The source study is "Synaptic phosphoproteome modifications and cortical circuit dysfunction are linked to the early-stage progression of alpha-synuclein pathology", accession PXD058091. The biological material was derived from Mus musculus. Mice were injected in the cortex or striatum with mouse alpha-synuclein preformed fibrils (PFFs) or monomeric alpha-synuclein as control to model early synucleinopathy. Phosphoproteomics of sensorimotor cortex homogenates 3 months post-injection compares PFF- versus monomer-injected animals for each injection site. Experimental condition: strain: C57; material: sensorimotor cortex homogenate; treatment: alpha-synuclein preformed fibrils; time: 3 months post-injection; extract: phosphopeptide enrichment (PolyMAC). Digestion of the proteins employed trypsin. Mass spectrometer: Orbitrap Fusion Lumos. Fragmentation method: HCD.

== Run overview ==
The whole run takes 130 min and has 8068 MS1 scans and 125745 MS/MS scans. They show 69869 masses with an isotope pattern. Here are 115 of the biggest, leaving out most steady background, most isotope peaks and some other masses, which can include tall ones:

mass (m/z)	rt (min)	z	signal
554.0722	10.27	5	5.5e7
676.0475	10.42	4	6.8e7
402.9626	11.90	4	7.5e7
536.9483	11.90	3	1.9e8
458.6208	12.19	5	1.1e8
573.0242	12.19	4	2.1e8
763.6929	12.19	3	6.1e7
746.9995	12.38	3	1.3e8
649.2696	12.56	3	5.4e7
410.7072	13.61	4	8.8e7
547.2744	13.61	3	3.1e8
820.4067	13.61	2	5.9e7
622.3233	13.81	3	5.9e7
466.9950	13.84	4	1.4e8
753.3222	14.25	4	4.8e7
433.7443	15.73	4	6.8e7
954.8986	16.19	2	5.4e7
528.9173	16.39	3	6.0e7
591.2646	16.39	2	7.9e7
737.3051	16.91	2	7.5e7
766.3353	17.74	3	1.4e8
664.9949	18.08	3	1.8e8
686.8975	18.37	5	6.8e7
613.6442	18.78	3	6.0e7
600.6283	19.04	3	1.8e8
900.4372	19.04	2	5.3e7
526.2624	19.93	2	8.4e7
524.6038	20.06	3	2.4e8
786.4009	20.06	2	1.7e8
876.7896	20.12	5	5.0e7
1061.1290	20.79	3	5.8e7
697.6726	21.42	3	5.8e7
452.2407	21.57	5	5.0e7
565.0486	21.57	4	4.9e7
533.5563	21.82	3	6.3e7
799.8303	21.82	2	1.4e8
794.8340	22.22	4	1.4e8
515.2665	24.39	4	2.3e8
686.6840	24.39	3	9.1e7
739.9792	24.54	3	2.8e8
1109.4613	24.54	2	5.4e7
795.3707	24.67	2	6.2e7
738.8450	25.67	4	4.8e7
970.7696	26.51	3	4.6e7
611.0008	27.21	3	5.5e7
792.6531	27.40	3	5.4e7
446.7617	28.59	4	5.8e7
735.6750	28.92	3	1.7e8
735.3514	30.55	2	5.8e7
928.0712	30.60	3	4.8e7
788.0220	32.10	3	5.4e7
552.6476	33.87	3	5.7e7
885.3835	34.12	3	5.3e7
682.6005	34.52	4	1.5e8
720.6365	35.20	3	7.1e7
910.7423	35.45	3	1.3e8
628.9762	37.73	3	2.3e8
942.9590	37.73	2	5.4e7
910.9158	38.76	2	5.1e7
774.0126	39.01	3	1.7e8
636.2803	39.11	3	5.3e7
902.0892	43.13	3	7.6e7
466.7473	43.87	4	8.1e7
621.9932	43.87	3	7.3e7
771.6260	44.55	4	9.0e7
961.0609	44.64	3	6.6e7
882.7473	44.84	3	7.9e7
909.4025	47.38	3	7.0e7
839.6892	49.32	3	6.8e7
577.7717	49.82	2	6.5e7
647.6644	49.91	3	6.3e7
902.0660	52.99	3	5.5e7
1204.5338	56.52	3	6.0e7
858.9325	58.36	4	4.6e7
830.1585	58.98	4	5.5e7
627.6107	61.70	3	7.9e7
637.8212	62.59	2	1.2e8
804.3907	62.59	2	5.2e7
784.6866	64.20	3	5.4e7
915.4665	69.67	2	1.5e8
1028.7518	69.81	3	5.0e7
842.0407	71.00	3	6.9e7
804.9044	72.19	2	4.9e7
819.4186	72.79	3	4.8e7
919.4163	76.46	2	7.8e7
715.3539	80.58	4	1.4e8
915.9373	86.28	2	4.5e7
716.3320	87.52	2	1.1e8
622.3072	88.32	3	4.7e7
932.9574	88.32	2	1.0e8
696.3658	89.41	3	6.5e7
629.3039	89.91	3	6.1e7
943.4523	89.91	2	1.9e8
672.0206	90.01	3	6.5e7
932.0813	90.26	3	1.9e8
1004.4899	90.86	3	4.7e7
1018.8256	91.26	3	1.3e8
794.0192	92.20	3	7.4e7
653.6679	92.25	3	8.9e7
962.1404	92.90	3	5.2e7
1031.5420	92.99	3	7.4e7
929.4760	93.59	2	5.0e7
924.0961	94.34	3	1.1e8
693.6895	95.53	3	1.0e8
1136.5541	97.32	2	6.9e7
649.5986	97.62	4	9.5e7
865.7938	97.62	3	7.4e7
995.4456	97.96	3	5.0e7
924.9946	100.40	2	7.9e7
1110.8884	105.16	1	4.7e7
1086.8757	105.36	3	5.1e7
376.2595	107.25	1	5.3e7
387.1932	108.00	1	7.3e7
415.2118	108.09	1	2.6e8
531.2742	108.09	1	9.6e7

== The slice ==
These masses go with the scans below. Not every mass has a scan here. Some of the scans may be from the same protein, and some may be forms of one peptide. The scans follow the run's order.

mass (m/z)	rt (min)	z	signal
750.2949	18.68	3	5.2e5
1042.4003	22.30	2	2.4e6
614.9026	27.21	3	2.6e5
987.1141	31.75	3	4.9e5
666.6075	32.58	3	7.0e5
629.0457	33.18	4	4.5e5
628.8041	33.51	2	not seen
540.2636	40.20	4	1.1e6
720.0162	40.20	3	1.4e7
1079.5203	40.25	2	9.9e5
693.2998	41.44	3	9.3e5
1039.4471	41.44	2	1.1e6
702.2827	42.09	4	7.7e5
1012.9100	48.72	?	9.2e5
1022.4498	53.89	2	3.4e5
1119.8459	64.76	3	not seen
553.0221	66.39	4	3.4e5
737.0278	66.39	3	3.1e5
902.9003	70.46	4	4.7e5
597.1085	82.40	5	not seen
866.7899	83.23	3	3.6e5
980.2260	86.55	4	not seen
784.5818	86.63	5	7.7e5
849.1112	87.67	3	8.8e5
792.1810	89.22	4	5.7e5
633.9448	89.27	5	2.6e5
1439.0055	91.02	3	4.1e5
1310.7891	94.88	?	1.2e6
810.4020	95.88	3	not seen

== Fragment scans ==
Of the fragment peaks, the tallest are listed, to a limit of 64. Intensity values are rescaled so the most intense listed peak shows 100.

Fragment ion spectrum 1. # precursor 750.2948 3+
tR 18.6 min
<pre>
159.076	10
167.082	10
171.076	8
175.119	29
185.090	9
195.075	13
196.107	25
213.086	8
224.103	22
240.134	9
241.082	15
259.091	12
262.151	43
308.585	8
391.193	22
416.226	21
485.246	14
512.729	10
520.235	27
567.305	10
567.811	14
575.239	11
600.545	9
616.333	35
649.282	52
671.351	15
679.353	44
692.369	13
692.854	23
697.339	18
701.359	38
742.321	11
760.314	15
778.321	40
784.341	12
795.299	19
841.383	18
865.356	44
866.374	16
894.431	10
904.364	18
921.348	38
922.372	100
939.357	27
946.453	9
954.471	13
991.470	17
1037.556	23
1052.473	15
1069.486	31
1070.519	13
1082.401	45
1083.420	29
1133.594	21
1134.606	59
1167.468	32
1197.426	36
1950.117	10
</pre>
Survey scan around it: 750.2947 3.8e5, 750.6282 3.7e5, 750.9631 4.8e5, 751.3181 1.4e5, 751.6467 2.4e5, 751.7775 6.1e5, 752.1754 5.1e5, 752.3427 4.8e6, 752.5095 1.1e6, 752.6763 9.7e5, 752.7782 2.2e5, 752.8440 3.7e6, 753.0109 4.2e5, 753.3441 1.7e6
Identified fragments: b2 = 159.08, y1 = 175.12, int PD-CO = 185.09, int PD = 213.09, int EE-H2O = 241.08, int EE = 259.09, y2 = 262.15, y3 = 391.19, b4 = 416.23, b5-H3PO4 = 485.25, y4 = 520.24, b11-H2O 2+ = 575.24, y5 = 649.28, y6-H2O = 760.31, y6 = 778.32, b7 = 795.30, b9-H3PO4 = 841.38, y7 = 865.36, y8-H2O = 904.36, b9-H2O = 921.35, y8 = 922.37, b9 = 939.36, b10-H3PO4 = 954.47, b11-H3PO4 = 1069.49, y9 = 1082.40, b11 = 1167.47, y10 = 1197.43
Sequence: SATRS[Phospho]PDSGLDC[Carbamidomethyl]GSEEEESR (95%)

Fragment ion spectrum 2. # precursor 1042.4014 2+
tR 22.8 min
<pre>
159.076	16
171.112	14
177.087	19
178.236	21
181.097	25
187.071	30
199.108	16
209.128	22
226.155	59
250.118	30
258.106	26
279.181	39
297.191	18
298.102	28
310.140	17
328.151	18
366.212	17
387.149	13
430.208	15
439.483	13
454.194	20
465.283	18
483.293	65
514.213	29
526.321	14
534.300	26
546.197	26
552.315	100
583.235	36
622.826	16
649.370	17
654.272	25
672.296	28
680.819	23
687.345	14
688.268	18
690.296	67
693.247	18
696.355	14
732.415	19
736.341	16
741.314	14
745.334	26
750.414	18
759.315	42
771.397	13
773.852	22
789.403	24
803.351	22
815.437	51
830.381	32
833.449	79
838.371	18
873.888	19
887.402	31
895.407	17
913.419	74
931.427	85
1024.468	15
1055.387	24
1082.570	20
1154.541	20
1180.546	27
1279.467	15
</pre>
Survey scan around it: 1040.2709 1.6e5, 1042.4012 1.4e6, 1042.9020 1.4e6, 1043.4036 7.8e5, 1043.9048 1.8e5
Identified fragments: y2-H2O = 159.08, y2 = 177.09, b2-NH3 = 209.13, b2 = 226.16, int GEA = 258.11, b3-H2O = 279.18, b3 = 297.19, int PTE-H2O = 310.14, int PTE = 328.15, b4-H2O = 366.21, int EGEA = 387.15, b5-H2O = 465.28, b5 = 483.29, int PTEGE = 514.21, b6-H3PO4 = 552.32, b7-H3PO4 = 649.37, y7 = 690.30, int PTS[Phospho]PTE = 693.25, b8-H3PO4 = 750.41, y8-H3PO4 = 759.32, b8-H2O = 830.38, b9-H3PO4 = 931.43, y10 = 1055.39
Sequence: KPASVS[Phospho]PTT[Phospho]PTS[Phospho]PTEGEAS (80%) or KPASVS[Phospho]PT[Phospho]TPTS[Phospho]PTEGEAS (5%)
The peaks do not settle the modification site.

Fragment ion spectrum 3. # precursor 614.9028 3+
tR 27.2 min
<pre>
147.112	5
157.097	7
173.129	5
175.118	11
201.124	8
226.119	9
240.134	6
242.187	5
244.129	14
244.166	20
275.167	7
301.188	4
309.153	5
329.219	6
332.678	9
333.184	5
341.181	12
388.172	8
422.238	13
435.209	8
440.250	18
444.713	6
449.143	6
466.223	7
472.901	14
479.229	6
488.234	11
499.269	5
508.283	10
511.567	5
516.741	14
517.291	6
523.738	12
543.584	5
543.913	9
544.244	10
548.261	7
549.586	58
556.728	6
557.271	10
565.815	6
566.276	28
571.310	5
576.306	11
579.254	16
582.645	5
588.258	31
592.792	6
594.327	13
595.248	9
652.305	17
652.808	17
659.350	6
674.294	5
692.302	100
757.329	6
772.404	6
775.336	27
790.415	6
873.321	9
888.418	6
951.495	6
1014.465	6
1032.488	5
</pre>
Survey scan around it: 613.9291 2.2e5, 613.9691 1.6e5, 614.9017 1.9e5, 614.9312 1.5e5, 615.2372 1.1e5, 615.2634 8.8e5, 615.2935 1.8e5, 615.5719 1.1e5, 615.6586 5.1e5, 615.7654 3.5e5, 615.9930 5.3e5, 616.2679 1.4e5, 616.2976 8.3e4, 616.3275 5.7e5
Identified fragments: none
Sequence: no peptide assigned

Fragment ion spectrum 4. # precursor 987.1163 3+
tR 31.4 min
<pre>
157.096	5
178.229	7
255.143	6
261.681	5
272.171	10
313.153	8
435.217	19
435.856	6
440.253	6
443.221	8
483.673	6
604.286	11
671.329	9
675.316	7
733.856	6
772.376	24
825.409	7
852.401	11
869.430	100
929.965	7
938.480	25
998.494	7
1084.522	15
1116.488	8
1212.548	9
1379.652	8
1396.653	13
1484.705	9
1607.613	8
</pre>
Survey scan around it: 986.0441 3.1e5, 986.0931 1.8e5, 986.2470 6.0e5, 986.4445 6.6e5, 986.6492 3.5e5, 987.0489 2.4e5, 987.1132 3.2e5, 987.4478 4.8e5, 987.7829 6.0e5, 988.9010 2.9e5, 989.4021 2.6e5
Identified fragments: y2-NH3 = 255.14, y2 = 272.17, y8 2+ = 435.22, b4 = 443.22, y5 = 604.29, y6 = 675.32, y7 = 772.38, y8-NH3 = 852.40, y8 = 869.43, y10 = 1084.52, y13-NH3 = 1379.65, y13 = 1396.65
Sequence: AKDQPDGTSLS[Phospho]PAQSPSQSQPPAAC[Carbamidomethyl]TPR (40%) or AKDQPDGTSLSPAQS[Phospho]PSQSQPPAAC[Carbamidomethyl]TPR (30%) or AKDQPDGTS[Phospho]LSPAQSPSQSQPPAAC[Carbamidomethyl]TPR (10%)
The peaks do not settle the modification site.

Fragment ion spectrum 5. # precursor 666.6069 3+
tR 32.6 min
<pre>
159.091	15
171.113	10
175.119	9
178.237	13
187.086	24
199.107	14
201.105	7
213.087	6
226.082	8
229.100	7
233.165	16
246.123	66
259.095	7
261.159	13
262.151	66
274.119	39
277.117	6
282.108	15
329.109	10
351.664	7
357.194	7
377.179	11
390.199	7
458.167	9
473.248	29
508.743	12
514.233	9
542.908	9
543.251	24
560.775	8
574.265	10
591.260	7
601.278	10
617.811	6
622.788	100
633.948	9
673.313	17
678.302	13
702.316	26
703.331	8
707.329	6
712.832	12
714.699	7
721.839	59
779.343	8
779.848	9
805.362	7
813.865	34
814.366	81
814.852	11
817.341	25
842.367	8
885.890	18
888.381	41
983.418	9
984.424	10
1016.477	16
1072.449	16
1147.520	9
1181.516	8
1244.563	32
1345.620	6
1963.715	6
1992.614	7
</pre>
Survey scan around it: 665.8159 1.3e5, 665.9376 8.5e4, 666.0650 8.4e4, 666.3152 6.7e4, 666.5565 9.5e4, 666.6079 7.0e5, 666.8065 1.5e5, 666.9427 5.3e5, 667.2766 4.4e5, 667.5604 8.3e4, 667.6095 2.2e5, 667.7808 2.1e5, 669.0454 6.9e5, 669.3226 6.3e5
Identified fragments: immonium W = 159.09, int PT-CO = 171.11, y1 = 175.12, int PT = 199.11, int PM-CO = 201.11, int DP = 213.09, int PM = 229.10, a2 = 246.12, y2 = 262.15, b2 = 274.12, y6 2+ = 351.66, int PMK = 357.19, y3 = 377.18, b4-H3PO4 = 458.17, y9 2+ = 508.74, y4 = 514.23, y10 2+ = 574.27, y11 2+ = 622.79, p-H3PO4 3+ = 633.95, y12 2+ = 673.31, y6 = 702.32, y13-H2O 2+ = 712.83, y13 2+ = 721.84, y14 2+ = 779.34, y14 2+ isotope = 779.85, y15-H3PO4 2+ = 813.87, y7 = 817.34, y8 = 888.38, y9 = 1016.48, y10 = 1147.52, y11 = 1244.56, y12 = 1345.62
Sequence: SWS[Phospho]DPTPMKADTSHDSR (99%)

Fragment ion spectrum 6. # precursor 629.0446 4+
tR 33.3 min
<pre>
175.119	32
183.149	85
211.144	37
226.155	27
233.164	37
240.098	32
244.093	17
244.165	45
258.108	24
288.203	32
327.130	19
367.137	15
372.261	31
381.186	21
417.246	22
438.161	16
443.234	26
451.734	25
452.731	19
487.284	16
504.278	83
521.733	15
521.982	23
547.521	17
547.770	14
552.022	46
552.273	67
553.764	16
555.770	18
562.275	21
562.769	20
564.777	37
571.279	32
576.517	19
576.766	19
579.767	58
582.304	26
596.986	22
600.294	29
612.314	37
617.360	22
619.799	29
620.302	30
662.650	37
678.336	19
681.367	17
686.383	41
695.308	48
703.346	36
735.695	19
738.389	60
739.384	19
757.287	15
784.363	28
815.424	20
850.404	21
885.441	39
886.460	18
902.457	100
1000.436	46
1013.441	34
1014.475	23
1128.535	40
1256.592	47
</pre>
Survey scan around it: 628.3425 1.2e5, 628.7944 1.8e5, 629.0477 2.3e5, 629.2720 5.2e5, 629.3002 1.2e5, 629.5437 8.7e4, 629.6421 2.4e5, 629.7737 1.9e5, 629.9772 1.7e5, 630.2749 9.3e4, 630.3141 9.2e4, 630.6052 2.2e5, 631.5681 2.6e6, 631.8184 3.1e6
Identified fragments: a2 = 183.15, b2 = 211.14, y2-H2O = 226.16, int GGE = 244.09, y2 = 244.17, int GGHD = 367.14, y3 = 372.26, int HDK = 381.19, y8 2+ = 443.23, y4 = 487.28, y11-H2O 2+ = 555.77, y11 2+ = 564.78, y23 4+ = 576.52, y23 4+ isotope = 576.77, b11 2+ = 579.77, y12 2+ = 600.29, y13-H2O 2+ = 619.80, b12-H2O 2+ = 620.30, y14 2+ = 678.34, y6 = 681.37, y7 = 738.39, y8 = 885.44, y11 = 1128.54, y13 = 1256.59
Sequence: PLPPS[Phospho]GSKDQAVGAGGEFGGHDKPK (50%) or PLPPSGS[Phospho]KDQAVGAGGEFGGHDKPK (40%)
The peaks do not settle the modification site.

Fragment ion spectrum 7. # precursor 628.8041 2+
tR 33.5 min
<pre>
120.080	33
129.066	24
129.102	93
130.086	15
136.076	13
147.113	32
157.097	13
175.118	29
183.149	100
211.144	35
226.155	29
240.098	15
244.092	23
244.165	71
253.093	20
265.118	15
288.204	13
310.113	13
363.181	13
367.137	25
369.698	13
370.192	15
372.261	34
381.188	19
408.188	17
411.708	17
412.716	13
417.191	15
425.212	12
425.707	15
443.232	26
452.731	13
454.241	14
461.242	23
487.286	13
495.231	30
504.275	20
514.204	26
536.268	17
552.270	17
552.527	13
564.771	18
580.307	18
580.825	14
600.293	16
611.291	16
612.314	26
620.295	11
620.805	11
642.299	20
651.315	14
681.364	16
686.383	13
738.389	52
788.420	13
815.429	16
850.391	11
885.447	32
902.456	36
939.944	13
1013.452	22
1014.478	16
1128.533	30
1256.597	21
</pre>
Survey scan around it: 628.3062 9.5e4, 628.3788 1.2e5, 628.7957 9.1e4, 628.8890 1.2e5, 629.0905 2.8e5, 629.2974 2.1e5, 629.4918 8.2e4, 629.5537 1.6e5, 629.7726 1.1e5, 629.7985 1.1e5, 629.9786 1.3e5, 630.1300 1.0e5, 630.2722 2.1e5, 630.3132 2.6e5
Identified fragments: immonium F = 120.08, b2 = 129.07, y1-H2O = 129.10, y1-NH3 = 130.09, y1 = 147.11, y2-H2O = 226.16, int GGE = 244.09, y2 = 244.17, int GHD = 310.11, int GGHD = 367.14, y7 2+ = 369.70, y3 = 372.26, int HDK = 381.19, y8 2+ = 443.23, y4 = 487.29, y10 2+ = 536.27, y11 2+ = 564.77, y12 2+ = 600.29, p-NH3 2+ = 620.30, y6 = 681.36, y7 = 738.39, y8 = 885.45, b11 = 1013.45, y11 = 1128.53, p = 1256.60
Sequence: GAGGEFGGHDKPK (99%)

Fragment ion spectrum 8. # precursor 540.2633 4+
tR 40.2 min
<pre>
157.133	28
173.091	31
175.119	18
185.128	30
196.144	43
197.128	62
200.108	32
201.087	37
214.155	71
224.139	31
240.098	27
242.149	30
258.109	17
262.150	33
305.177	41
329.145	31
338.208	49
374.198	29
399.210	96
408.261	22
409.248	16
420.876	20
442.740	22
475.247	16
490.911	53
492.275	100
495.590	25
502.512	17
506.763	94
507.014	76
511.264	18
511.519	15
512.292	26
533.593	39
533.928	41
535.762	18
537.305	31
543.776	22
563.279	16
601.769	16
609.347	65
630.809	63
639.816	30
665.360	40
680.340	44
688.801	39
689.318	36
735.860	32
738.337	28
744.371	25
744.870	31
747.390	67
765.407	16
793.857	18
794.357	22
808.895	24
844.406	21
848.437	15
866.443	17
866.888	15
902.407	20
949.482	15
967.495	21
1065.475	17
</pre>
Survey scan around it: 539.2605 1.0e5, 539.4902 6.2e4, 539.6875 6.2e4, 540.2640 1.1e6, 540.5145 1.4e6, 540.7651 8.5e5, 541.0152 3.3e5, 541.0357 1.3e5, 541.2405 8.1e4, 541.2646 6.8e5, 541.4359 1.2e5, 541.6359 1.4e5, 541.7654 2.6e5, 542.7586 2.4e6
Identified fragments: y1 = 175.12, y3 2+ = 200.11, a2 = 214.16, b2-H2O = 224.14, b2 = 242.15, y2 = 262.15, y5 2+ = 305.18, int AEQ = 329.15, b3-NH3 = 338.21, y3 = 399.21, b4-H2O = 408.26, b4-NH3 = 409.25, y4 = 512.29, p-H2O 4+ = 535.76, b5-H2O = 537.31, y10 2+ = 601.77, y5 = 609.35, b12-NH3 2+ = 639.82, b6-H2O = 665.36, y12 2+ = 688.80, y13 2+ = 738.34, b7-NH3 = 765.41, y14-NH3 2+ = 793.86, y14-NH3 2+ isotope = 794.36, y8-H3PO4 = 866.44, y15 2+ = 866.89, y16 2+ = 902.41, y9-H3PO4 = 967.50, y9 = 1065.48
Sequence: QLLAEQVSSHTTSS[Phospho]PLHSR (60%) or QLLAEQVSSHTTS[Phospho]SPLHSR (30%) or QLLAEQVSSHTT[Phospho]SSPLHSR (5%)
The peaks do not settle the modification site.

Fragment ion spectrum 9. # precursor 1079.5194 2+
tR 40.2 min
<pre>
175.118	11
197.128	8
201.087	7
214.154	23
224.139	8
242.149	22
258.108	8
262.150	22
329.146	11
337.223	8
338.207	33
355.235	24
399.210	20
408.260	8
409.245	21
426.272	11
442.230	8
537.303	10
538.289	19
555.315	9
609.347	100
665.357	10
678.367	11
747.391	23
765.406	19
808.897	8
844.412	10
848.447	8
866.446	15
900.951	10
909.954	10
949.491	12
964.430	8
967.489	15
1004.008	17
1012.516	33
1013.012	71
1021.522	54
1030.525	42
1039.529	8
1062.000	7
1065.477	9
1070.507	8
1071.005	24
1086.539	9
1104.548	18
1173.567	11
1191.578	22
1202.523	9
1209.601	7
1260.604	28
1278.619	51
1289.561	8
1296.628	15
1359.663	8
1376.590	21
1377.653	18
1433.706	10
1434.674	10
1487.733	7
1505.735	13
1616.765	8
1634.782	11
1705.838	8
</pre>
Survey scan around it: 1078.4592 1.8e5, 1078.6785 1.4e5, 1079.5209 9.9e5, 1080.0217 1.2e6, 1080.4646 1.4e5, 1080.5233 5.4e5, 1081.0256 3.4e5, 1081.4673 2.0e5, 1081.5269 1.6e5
Identified fragments: y1 = 175.12, int AE = 201.09, a2 = 214.15, b2-H2O = 224.14, b2 = 242.15, int EQ = 258.11, y2 = 262.15, int AEQ = 329.15, b3-H2O = 337.22, b3-NH3 = 338.21, b3 = 355.24, y3 = 399.21, b4-H2O = 408.26, b4-NH3 = 409.25, b4 = 426.27, int LAEQ = 442.23, b5-H2O = 537.30, b5-NH3 = 538.29, b5 = 555.32, y5 = 609.35, b6-H2O = 665.36, y6-H3PO4 = 678.37, b7-NH3 = 765.41, y8-H3PO4 = 866.45, y17-H3PO4 2+ = 909.95, y8 = 964.43, y9-H3PO4 = 967.49, p-H3PO4 2+ = 1030.53, y9 = 1065.48, p-H2O 2+ = 1070.51, p-NH3 2+ = 1071.01, y10-H3PO4 = 1104.55, y11-H3PO4 = 1191.58, y10 = 1202.52, b12-NH3 = 1278.62, y11 = 1289.56, y12 = 1376.59, y14-H3PO4 = 1505.74, y15-H3PO4 = 1634.78, y16-H3PO4 = 1705.84
Sequence: QLLAEQVSSHTTSS[Phospho]PLHSR (98%)

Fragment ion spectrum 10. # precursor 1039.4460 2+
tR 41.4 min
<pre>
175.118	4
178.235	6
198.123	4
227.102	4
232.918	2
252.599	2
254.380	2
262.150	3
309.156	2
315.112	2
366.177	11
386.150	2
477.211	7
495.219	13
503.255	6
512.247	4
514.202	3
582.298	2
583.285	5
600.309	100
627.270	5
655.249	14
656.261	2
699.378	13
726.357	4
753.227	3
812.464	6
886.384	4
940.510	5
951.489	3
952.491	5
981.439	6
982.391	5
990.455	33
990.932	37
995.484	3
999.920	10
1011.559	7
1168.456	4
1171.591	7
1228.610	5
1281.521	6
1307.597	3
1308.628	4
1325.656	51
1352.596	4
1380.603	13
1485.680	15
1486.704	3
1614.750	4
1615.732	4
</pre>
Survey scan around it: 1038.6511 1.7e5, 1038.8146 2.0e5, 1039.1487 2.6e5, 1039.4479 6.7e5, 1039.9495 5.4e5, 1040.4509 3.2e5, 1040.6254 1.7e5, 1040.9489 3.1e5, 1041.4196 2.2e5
Identified fragments: y1 = 175.12, y2 = 262.15, int C[Carbamidomethyl]PG = 315.11, b4-H3PO4 = 366.18, int PGC[Carbamidomethyl]A = 386.15, b5-H3PO4 = 495.22, y5 = 503.26, y6-H2O = 582.30, y6-NH3 = 583.29, y6 = 600.31, b6-H3PO4 = 655.25, y7 = 699.38, b6 = 753.23, y8 = 812.46, y9 = 940.51, p-H3PO4 2+ = 990.46, y10 = 1011.56, b11-H3PO4 = 1168.46, y11 = 1171.59, y12 = 1228.61, b12-H3PO4 = 1281.52, y13-NH3 = 1308.63, y13 = 1325.66, b13-H3PO4 = 1380.60, y14 = 1485.68, y15 = 1614.75
Sequence: [Gln->pyro-Glu]-QGS[Phospho]KEC[Carbamidomethyl]PGC[Carbamidomethyl]AQLVPGPSSR (99%)

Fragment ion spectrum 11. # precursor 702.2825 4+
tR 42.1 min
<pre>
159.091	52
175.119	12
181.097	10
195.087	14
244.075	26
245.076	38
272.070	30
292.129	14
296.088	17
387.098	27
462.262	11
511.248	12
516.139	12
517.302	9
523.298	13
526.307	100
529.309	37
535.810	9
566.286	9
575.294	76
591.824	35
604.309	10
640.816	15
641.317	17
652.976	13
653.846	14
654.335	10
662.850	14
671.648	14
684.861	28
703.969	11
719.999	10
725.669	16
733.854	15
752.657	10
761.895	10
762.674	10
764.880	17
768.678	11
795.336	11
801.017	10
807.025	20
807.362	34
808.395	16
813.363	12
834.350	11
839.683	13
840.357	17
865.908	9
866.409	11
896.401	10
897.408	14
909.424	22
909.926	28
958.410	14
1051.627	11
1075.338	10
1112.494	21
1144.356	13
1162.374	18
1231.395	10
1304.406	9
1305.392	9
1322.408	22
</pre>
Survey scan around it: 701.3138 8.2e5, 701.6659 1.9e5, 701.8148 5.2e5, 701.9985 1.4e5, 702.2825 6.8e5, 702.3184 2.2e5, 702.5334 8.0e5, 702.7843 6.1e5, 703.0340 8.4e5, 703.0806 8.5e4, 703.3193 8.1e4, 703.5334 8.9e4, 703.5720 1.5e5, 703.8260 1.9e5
Identified fragments: immonium W = 159.09, int GH = 195.09, int DE = 245.08, b2-H2O = 272.07, b3-H2O = 387.10, b4-H2O = 516.14, y9-H3PO4 2+ = 526.31, y4 = 529.31, y9-H2O 2+ = 566.29, y9 2+ = 575.29, y10-H3PO4 2+ = 591.82, y10 2+ = 640.82, y10 2+ isotope = 641.32, y11-H3PO4 2+ = 684.86, y17 3+ = 703.97, y11 2+ = 733.85, y12-H3PO4 2+ = 764.88, y13-H3PO4 2+ = 808.40, y20 3+ = 839.68, y14-H3PO4 2+ = 865.91, y14-H3PO4 2+ isotope = 866.41, y15-H3PO4 2+ = 909.42, y15-H3PO4 2+ isotope = 909.93, y15 2+ = 958.41, b9-H2O = 1075.34, b10-H2O = 1162.37, b11-H2O = 1322.41
Sequence: EC[Carbamidomethyl]DEYGHSDSC[Carbamidomethyl]WMPVRTS[Phospho]PERK (80%) or EC[Carbamidomethyl]DEYGHSDSC[Carbamidomethyl]WMPVRT[Phospho]SPERK (5%)
The peaks do not settle the modification site.

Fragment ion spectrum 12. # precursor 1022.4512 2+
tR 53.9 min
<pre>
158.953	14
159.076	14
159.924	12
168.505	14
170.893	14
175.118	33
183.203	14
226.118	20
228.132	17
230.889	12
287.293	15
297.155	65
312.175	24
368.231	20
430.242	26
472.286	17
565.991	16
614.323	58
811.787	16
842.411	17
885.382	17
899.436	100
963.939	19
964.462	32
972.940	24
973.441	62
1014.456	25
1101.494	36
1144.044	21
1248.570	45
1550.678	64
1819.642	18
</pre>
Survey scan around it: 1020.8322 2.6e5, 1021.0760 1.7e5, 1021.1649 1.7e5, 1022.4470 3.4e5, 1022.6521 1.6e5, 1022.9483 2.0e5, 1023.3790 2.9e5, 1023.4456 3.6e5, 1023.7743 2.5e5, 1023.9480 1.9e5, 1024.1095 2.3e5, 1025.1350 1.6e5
Identified fragments: int SA = 159.08, y1 = 175.12, b2 = 228.13, b3-H3PO4 = 297.16, y4 = 430.24, y6 = 614.32, y8 = 842.41, y9 = 899.44, p-H3PO4 2+ = 973.44, y10 = 1014.46, y11 = 1101.49, y12 = 1248.57, y15 = 1550.68
Sequence: INS[Phospho]VSSQFSDGPMPSPSAR (95%)

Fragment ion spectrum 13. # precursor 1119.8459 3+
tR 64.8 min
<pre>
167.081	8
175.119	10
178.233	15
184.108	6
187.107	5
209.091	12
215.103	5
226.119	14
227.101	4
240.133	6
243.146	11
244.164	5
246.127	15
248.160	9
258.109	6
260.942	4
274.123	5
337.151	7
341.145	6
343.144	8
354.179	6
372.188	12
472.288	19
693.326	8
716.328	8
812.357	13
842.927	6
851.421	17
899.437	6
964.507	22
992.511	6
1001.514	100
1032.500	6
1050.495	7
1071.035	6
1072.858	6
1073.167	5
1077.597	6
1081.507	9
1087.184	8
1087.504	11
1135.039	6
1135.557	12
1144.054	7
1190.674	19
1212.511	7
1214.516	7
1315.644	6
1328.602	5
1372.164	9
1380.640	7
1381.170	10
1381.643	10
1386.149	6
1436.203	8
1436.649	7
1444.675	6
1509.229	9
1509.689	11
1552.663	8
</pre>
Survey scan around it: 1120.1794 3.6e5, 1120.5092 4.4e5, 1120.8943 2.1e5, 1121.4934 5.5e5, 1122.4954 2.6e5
Identified fragments: y1 = 175.12, int PE-H2O = 209.09, b2-NH3 = 226.12, int PE = 227.10, b2 = 243.15, int EQ = 258.11, b3-H2O = 354.18, b3 = 372.19, y4 = 472.29, b6 = 716.33, y7 = 851.42, y8 = 964.51, y17-H2O 2+ = 992.51, y17 2+ = 1001.51, y9 = 1077.60, p-H3PO4 3+ = 1087.18, y20-H3PO4 2+ = 1144.05, y10 = 1190.67, y24-H3PO4 2+ = 1380.64, y23 2+ = 1386.15, y25-H3PO4 2+ = 1444.68, y26-H3PO4 2+ = 1509.23
Sequence: NKEQSEQETS[Phospho]DPERGQEDLILSYEPVTR (50%) or NKEQSEQET[Phospho]SDPERGQEDLILSYEPVTR (35%)
The peaks do not settle the modification site.

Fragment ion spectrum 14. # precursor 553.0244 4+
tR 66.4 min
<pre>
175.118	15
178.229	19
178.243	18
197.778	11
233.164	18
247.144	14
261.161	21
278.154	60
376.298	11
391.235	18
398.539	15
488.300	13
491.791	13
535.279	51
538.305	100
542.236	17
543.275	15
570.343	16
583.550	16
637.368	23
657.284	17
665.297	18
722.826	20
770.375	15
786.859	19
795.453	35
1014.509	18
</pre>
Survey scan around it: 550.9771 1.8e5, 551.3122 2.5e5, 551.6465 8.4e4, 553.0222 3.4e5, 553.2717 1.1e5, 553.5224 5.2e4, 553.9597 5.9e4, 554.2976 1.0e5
Identified fragments: int FL-CO = 233.16, b2 = 247.14, int FL = 261.16, y2 = 278.15, y3 = 391.24, y4 = 538.31, b9 2+ = 543.28, y5 = 637.37, b12 2+ = 722.83, b6 = 770.38, b13 2+ = 786.86, b8 = 1014.51
Sequence: FVHEKEIMAEDDQVFLMK (99%)

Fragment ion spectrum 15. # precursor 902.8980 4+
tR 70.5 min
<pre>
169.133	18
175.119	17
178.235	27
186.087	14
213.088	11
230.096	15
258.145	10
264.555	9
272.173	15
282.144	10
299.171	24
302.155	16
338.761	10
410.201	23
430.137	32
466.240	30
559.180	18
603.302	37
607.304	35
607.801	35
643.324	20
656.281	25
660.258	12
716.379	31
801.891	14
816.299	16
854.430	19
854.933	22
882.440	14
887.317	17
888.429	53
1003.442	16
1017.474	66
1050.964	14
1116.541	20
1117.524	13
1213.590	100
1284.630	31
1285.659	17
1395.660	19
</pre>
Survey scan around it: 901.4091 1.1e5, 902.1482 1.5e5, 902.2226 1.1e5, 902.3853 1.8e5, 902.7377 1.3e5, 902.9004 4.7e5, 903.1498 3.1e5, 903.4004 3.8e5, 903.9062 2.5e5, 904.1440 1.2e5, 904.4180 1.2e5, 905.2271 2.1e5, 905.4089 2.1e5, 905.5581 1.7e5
Identified fragments: y1 = 175.12, b2 = 186.09, b3-NH3 = 282.14, b3 = 299.17, y4 2+ = 302.16, b4-NH3 = 410.20, int PC[Carbamidomethyl]GD = 430.14, y3 = 466.24, int PC[Carbamidomethyl]GDE = 559.18, y4 = 603.30, y10 2+ = 607.30, y10 2+ isotope = 607.80, y5 = 716.38, b8-NH3 = 882.44, y7 = 888.43, y8 = 1017.47, y9 = 1116.54, y10 = 1213.59, y11 = 1284.63, y12-H2O = 1395.66
Sequence: QGLQMDILKS[Phospho]EGEPC[Carbamidomethyl]GDEGAEAPVEGDIHYQR (90%)

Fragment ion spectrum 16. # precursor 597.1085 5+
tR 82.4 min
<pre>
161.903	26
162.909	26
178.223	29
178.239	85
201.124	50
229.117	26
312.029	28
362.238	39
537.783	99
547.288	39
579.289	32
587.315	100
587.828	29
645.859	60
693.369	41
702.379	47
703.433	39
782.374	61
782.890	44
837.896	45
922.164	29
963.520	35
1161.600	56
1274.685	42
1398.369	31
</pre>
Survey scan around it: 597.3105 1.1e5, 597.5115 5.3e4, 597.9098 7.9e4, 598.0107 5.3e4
Identified fragments: a2 = 201.12, b2 = 229.12, y3 = 362.24, b10-H2O 2+ = 537.78, b11-H2O 2+ = 587.32, b12 2+ = 645.86, y12-H2O 2+ = 693.37, y12 2+ = 702.38, y6 = 703.43, y13 2+ = 782.37, y14-NH3 2+ = 837.90, y10 = 1161.60, y11 = 1274.69
Sequence: EVVKHPSVESVVQC[Carbamidomethyl]EIDEDVIEVSKK (90%)

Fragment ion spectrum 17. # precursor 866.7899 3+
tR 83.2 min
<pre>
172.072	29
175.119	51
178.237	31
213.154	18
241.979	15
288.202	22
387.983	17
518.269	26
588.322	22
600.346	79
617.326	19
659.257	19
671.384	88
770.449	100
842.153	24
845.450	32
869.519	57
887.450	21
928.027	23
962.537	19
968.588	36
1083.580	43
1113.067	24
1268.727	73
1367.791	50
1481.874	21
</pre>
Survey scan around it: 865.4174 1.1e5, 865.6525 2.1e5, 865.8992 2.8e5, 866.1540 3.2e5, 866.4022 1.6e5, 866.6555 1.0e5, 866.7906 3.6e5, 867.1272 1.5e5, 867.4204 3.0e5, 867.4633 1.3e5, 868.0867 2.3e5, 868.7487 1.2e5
Identified fragments: b2 = 172.07, y1 = 175.12, y2 = 288.20, y5 = 600.35, y6 = 671.38, y7 = 770.45, y8 = 869.52, y17 2+ = 928.03, y9 = 968.59, y12 = 1268.73, y13 = 1367.79
Sequence: GNSDELQC[Carbamidomethyl]TLLVGKDVVVAPSQLR (90%)

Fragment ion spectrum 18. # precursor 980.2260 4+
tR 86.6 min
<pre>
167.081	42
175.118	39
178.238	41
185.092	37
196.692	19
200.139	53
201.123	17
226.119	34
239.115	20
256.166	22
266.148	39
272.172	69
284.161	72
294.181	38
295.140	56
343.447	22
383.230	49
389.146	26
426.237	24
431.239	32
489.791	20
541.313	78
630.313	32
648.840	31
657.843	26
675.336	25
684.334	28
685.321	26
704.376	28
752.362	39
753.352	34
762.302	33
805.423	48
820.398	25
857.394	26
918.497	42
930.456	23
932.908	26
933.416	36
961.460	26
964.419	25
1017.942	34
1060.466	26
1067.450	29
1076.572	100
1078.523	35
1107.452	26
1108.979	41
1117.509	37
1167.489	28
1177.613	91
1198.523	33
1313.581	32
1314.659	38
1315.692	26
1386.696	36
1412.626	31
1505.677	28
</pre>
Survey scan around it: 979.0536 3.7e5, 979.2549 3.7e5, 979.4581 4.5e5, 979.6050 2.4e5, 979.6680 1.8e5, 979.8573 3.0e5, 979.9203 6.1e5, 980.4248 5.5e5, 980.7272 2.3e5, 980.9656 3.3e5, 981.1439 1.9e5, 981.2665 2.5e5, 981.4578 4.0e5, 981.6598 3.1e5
Identified fragments: y1 = 175.12, a2 = 201.12, int PPA = 266.15, y5 = 541.31, y12-H2O 2+ = 648.84, y12 2+ = 657.84, b12 2+ = 675.34, y6 = 704.38, b6 = 752.36, b14-H3PO4 2+ = 753.35, y7 = 805.42, y8 = 918.50, y10 = 1076.57, y11 = 1177.61, y12 = 1314.66, y26-H3PO4 2+ = 1386.70, b25-H2O 2+ = 1412.63, b14-H3PO4 = 1505.68
Sequence: IDHETRPAKGEDSS[Phospho]PENILTYVAHTSALTYPPATR (65%) or IDHETRPAKGEDS[Phospho]SPENILTYVAHTSALTYPPATR (20%)
The peaks do not settle the modification site.

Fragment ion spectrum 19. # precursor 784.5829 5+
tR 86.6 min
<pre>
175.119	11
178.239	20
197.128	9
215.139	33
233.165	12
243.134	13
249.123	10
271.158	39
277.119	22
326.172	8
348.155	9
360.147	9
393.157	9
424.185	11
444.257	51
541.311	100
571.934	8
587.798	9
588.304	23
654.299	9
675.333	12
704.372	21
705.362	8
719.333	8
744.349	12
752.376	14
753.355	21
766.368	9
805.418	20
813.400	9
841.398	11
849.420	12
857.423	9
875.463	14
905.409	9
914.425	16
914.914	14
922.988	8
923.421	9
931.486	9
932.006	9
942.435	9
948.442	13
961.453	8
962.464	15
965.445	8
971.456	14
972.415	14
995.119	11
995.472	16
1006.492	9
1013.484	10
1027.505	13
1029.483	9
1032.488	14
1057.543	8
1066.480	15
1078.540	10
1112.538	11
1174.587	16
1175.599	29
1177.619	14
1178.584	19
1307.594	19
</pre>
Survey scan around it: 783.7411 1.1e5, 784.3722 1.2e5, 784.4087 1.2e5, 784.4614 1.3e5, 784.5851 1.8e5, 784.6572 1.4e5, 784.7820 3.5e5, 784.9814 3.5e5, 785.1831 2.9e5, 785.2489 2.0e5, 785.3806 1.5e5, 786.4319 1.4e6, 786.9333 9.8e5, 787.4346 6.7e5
Identified fragments: y1 = 175.12, y5 2+ = 271.16, y4 = 444.26, y5 = 541.31, b12 2+ = 675.33, y6 = 704.37, b6 = 752.38, b14-H3PO4 2+ = 753.36, y7 = 805.42, b7 = 849.42, b24 3+ = 914.43, y17-NH3 2+ = 922.99, b17-H3PO4 2+ = 923.42, y17 2+ = 931.49, b17 2+ = 972.42, y11 = 1177.62
Sequence: IDHETRPAKGEDSS[Phospho]PENILTYVAHTSALTYPPATR selected as M+1 (75%) or IDHETRPAKGEDS[Phospho]SPENILTYVAHTSALTYPPATR selected as M+1 (10%)
The peaks do not settle the modification site.

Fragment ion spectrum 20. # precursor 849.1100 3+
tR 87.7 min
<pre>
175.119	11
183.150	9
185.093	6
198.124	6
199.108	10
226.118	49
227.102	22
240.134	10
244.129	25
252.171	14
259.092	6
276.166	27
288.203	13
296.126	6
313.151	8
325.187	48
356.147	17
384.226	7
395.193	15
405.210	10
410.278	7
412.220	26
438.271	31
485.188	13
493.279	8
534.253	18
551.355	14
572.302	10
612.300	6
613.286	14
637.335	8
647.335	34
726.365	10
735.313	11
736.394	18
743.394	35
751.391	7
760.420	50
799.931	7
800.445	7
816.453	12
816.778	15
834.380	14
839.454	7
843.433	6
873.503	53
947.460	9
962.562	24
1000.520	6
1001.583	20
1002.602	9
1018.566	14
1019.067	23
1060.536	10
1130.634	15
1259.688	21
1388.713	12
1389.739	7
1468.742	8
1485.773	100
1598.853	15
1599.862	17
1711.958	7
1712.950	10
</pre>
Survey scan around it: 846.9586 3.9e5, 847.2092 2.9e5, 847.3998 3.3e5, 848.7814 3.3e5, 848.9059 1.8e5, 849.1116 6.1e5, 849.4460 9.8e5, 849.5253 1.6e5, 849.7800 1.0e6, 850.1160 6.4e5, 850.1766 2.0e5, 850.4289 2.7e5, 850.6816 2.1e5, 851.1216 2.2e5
Identified fragments: y1 = 175.12, b2-H2O = 226.12, b2-NH3 = 227.10, b2 = 244.13, int EE = 259.09, y2 = 276.17, b3-H3PO4 = 313.15, int VPQ = 325.19, int PEE = 356.15, y3 = 405.21, b4-H3PO4 = 412.22, int PQVL = 438.27, int PEEE = 485.19, y4 = 534.25, int PQVLL = 551.36, int PEEEK = 613.29, b6-H3PO4 = 637.34, y5 = 647.34, int PEEEKL = 726.37, b6 = 735.31, b7-H3PO4 = 736.39, y12 2+ = 743.39, y6 = 760.42, y13 2+ = 799.93, p-H3PO4 3+ = 816.45, b7 = 834.38, p-NH3 3+ = 843.43, y7 = 873.50, b8 = 947.46, b9-H3PO4 = 962.56, y8 = 1001.58, y17 2+ = 1018.57, y17 2+ isotope = 1019.07, b9 = 1060.54, y9 = 1130.63, y10 = 1259.69, y11 = 1388.71, y12-NH3 = 1468.74, y12 = 1485.77, y13 = 1598.85, y13 isotope = 1599.86, y14 = 1711.96, y14 isotope = 1712.95
Sequence: KDS[Phospho]VPQVLLPEEEKLIIEETR (99%)

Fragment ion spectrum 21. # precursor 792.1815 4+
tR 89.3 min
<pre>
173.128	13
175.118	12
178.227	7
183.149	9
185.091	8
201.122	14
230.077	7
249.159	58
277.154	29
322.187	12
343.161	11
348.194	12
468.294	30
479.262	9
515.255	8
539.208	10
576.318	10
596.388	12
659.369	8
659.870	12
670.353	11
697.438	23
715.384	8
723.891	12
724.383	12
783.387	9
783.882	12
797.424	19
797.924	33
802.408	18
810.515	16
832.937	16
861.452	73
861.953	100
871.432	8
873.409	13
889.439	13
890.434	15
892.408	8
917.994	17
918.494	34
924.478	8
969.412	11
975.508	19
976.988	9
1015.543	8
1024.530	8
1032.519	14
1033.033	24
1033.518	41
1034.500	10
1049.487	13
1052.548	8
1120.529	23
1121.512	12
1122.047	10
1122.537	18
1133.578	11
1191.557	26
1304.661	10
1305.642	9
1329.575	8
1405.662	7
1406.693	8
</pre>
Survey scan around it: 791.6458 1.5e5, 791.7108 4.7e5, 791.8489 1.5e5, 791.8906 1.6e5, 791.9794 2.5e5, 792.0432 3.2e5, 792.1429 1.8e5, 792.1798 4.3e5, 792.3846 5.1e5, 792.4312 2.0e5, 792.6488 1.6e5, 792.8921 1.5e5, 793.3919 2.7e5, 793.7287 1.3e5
Identified fragments: y1 = 175.12, y4 = 468.29, y5 = 596.39, y6 = 697.44, y7 = 810.52, b8 = 924.48, b9 = 1052.55, b19 2+ = 1122.05
Sequence: IGILHENFQTLKVEDNFEDIITKPPVR (90%)

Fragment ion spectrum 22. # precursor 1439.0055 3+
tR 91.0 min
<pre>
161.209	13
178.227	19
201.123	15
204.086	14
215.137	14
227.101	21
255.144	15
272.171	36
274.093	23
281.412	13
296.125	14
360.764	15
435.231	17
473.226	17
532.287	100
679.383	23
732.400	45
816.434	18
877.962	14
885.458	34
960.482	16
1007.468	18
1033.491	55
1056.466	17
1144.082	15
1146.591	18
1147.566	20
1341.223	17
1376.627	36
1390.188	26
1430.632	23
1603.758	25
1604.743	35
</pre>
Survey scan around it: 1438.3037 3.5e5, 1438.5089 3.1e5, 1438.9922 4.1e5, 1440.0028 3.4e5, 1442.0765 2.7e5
Identified fragments: int SI = 201.12, int IT = 215.14, y2-NH3 = 255.14, y2 = 272.17, y3 = 435.23, y4 = 532.29, b6 = 679.38, y6 = 732.40, b7 = 816.43, b8-H3PO4 = 885.46, y9 = 1033.49, y12 = 1376.63, y14 = 1603.76
Sequence: DSILHLHS[Phospho]PTQVDSGITDNGGGTLDVNIDDIGEDTVPYPR selected as M+2 (65%) or DSILHLHSPTQVDS[Phospho]GITDNGGGTLDVNIDDIGEDTVPYPR selected as M+2 (10%) or DSILHLHSPT[Phospho]QVDSGITDNGGGTLDVNIDDIGEDTVPYPR selected as M+2 (5%)
The peaks do not settle the modification site.

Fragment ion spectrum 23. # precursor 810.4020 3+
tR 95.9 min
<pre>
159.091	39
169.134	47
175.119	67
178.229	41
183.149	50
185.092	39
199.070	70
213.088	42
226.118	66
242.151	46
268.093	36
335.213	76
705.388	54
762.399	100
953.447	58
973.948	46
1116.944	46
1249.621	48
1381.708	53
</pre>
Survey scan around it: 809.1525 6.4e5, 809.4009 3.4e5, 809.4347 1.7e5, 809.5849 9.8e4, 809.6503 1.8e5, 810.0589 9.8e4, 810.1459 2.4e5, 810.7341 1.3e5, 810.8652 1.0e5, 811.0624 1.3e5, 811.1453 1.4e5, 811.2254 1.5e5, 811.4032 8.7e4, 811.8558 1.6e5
Identified fragments: none
Sequence: not identified

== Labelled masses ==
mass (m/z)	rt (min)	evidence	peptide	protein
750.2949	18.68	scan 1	SATRS[Phospho]PDSGLDC[Carbamidomethyl]GSEEEESR	Rimbp2
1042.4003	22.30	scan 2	KPASVS[Phospho]PTT[Phospho]PTS[Phospho]PTEGEAS (site uncertain)	Dync1li1
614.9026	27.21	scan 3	unknown	-
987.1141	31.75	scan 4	AKDQPDGTSLS[Phospho]PAQSPSQSQPPAAC[Carbamidomethyl]TPR (only a guess)	Mprip, if the peptide is right
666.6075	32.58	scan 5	SWS[Phospho]DPTPMKADTSHDSR	Nsmf
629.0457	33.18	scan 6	PLPPS[Phospho]GSKDQAVGAGGEFGGHDKPK (site uncertain)	Slc32a1
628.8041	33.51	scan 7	GAGGEFGGHDKPK	Slc32a1
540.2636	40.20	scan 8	QLLAEQVSSHTTSS[Phospho]PLHSR (site uncertain)	Stx16
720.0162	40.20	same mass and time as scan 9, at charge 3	QLLAEQVSSHTTSS[Phospho]PLHSR	Stx16
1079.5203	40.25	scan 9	QLLAEQVSSHTTSS[Phospho]PLHSR	Stx16
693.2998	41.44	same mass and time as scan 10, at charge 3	[Gln->pyro-Glu]-QGS[Phospho]KEC[Carbamidomethyl]PGC[Carbamidomethyl]AQLVPGPSSR	Nsmf
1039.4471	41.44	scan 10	[Gln->pyro-Glu]-QGS[Phospho]KEC[Carbamidomethyl]PGC[Carbamidomethyl]AQLVPGPSSR	Nsmf
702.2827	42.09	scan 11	EC[Carbamidomethyl]DEYGHSDSC[Carbamidomethyl]WMPVRTS[Phospho]PERK (site uncertain)	Pcdh7
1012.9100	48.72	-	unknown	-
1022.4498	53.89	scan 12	INS[Phospho]VSSQFSDGPMPSPSAR	Ptprn2
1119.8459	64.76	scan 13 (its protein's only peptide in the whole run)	NKEQSEQETS[Phospho]DPERGQEDLILSYEPVTR (site uncertain)	Dlg2 (rests on one peptide)
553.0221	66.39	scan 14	FVHEKEIMAEDDQVFLMK	Dync1li1
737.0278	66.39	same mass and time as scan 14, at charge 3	FVHEKEIMAEDDQVFLMK	Dync1li1
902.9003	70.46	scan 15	QGLQMDILKS[Phospho]EGEPC[Carbamidomethyl]GDEGAEAPVEGDIHYQR	Slc32a1
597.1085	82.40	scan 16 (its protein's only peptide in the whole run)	EVVKHPSVESVVQC[Carbamidomethyl]EIDEDVIEVSKK	Srm (rests on one peptide)
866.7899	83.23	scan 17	GNSDELQC[Carbamidomethyl]TLLVGKDVVVAPSQLR	Rimbp2
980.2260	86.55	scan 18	IDHETRPAKGEDSS[Phospho]PENILTYVAHTSALTYPPATR (site uncertain)	Ptprn2
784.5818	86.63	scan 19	IDHETRPAKGEDSS[Phospho]PENILTYVAHTSALTYPPATR selected as M+1 (site uncertain)	Ptprn2
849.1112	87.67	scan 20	KDS[Phospho]VPQVLLPEEEKLIIEETR	Arhgef6
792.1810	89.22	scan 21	IGILHENFQTLKVEDNFEDIITKPPVR	Dync1li1
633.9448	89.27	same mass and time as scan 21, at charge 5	IGILHENFQTLKVEDNFEDIITKPPVR	Dync1li1
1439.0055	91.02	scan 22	DSILHLHS[Phospho]PTQVDSGITDNGGGTLDVNIDDIGEDTVPYPR selected as M+2 (uncertain)	Rimbp2, if the peptide is right
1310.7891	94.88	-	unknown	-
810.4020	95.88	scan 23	unknown	-

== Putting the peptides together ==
- Scans 1 and 17: 2 peptides of RIMS-binding protein 2 (Rimbp2, A0A571BDA2). These scans cover residues 389-412 and 891-910 of its 1291 residues. Scan 22 may belong here too.
- Scans 2, 14 and 21: 3 peptides of Cytoplasmic dynein 1 light intermediate chain 1 (Dync1li1, Q8R1Q8). These scans cover residues 333-359, 361-378 and 505-523 of its 523 residues.
- Scans 5 and 10: 2 peptides of NMDA receptor synaptonuclear signaling and neuronal migration factor (Nsmf, Q99NF2). These scans cover residues 164-182 and 292-308 of its 532 residues.
- Scans 6, 7 and 15: 3 peptides of Vesicular inhibitory amino acid transporter (Slc32a1, O35633). These scans cover residues 56-87 and 91-115 of its 525 residues.
- Scans 12, 18 and 19: 2 peptides of Receptor-type tyrosine-protein phosphatase N2 (Ptprn2, P80560). These scans cover residues 172-206 and 676-694 of its 1001 residues.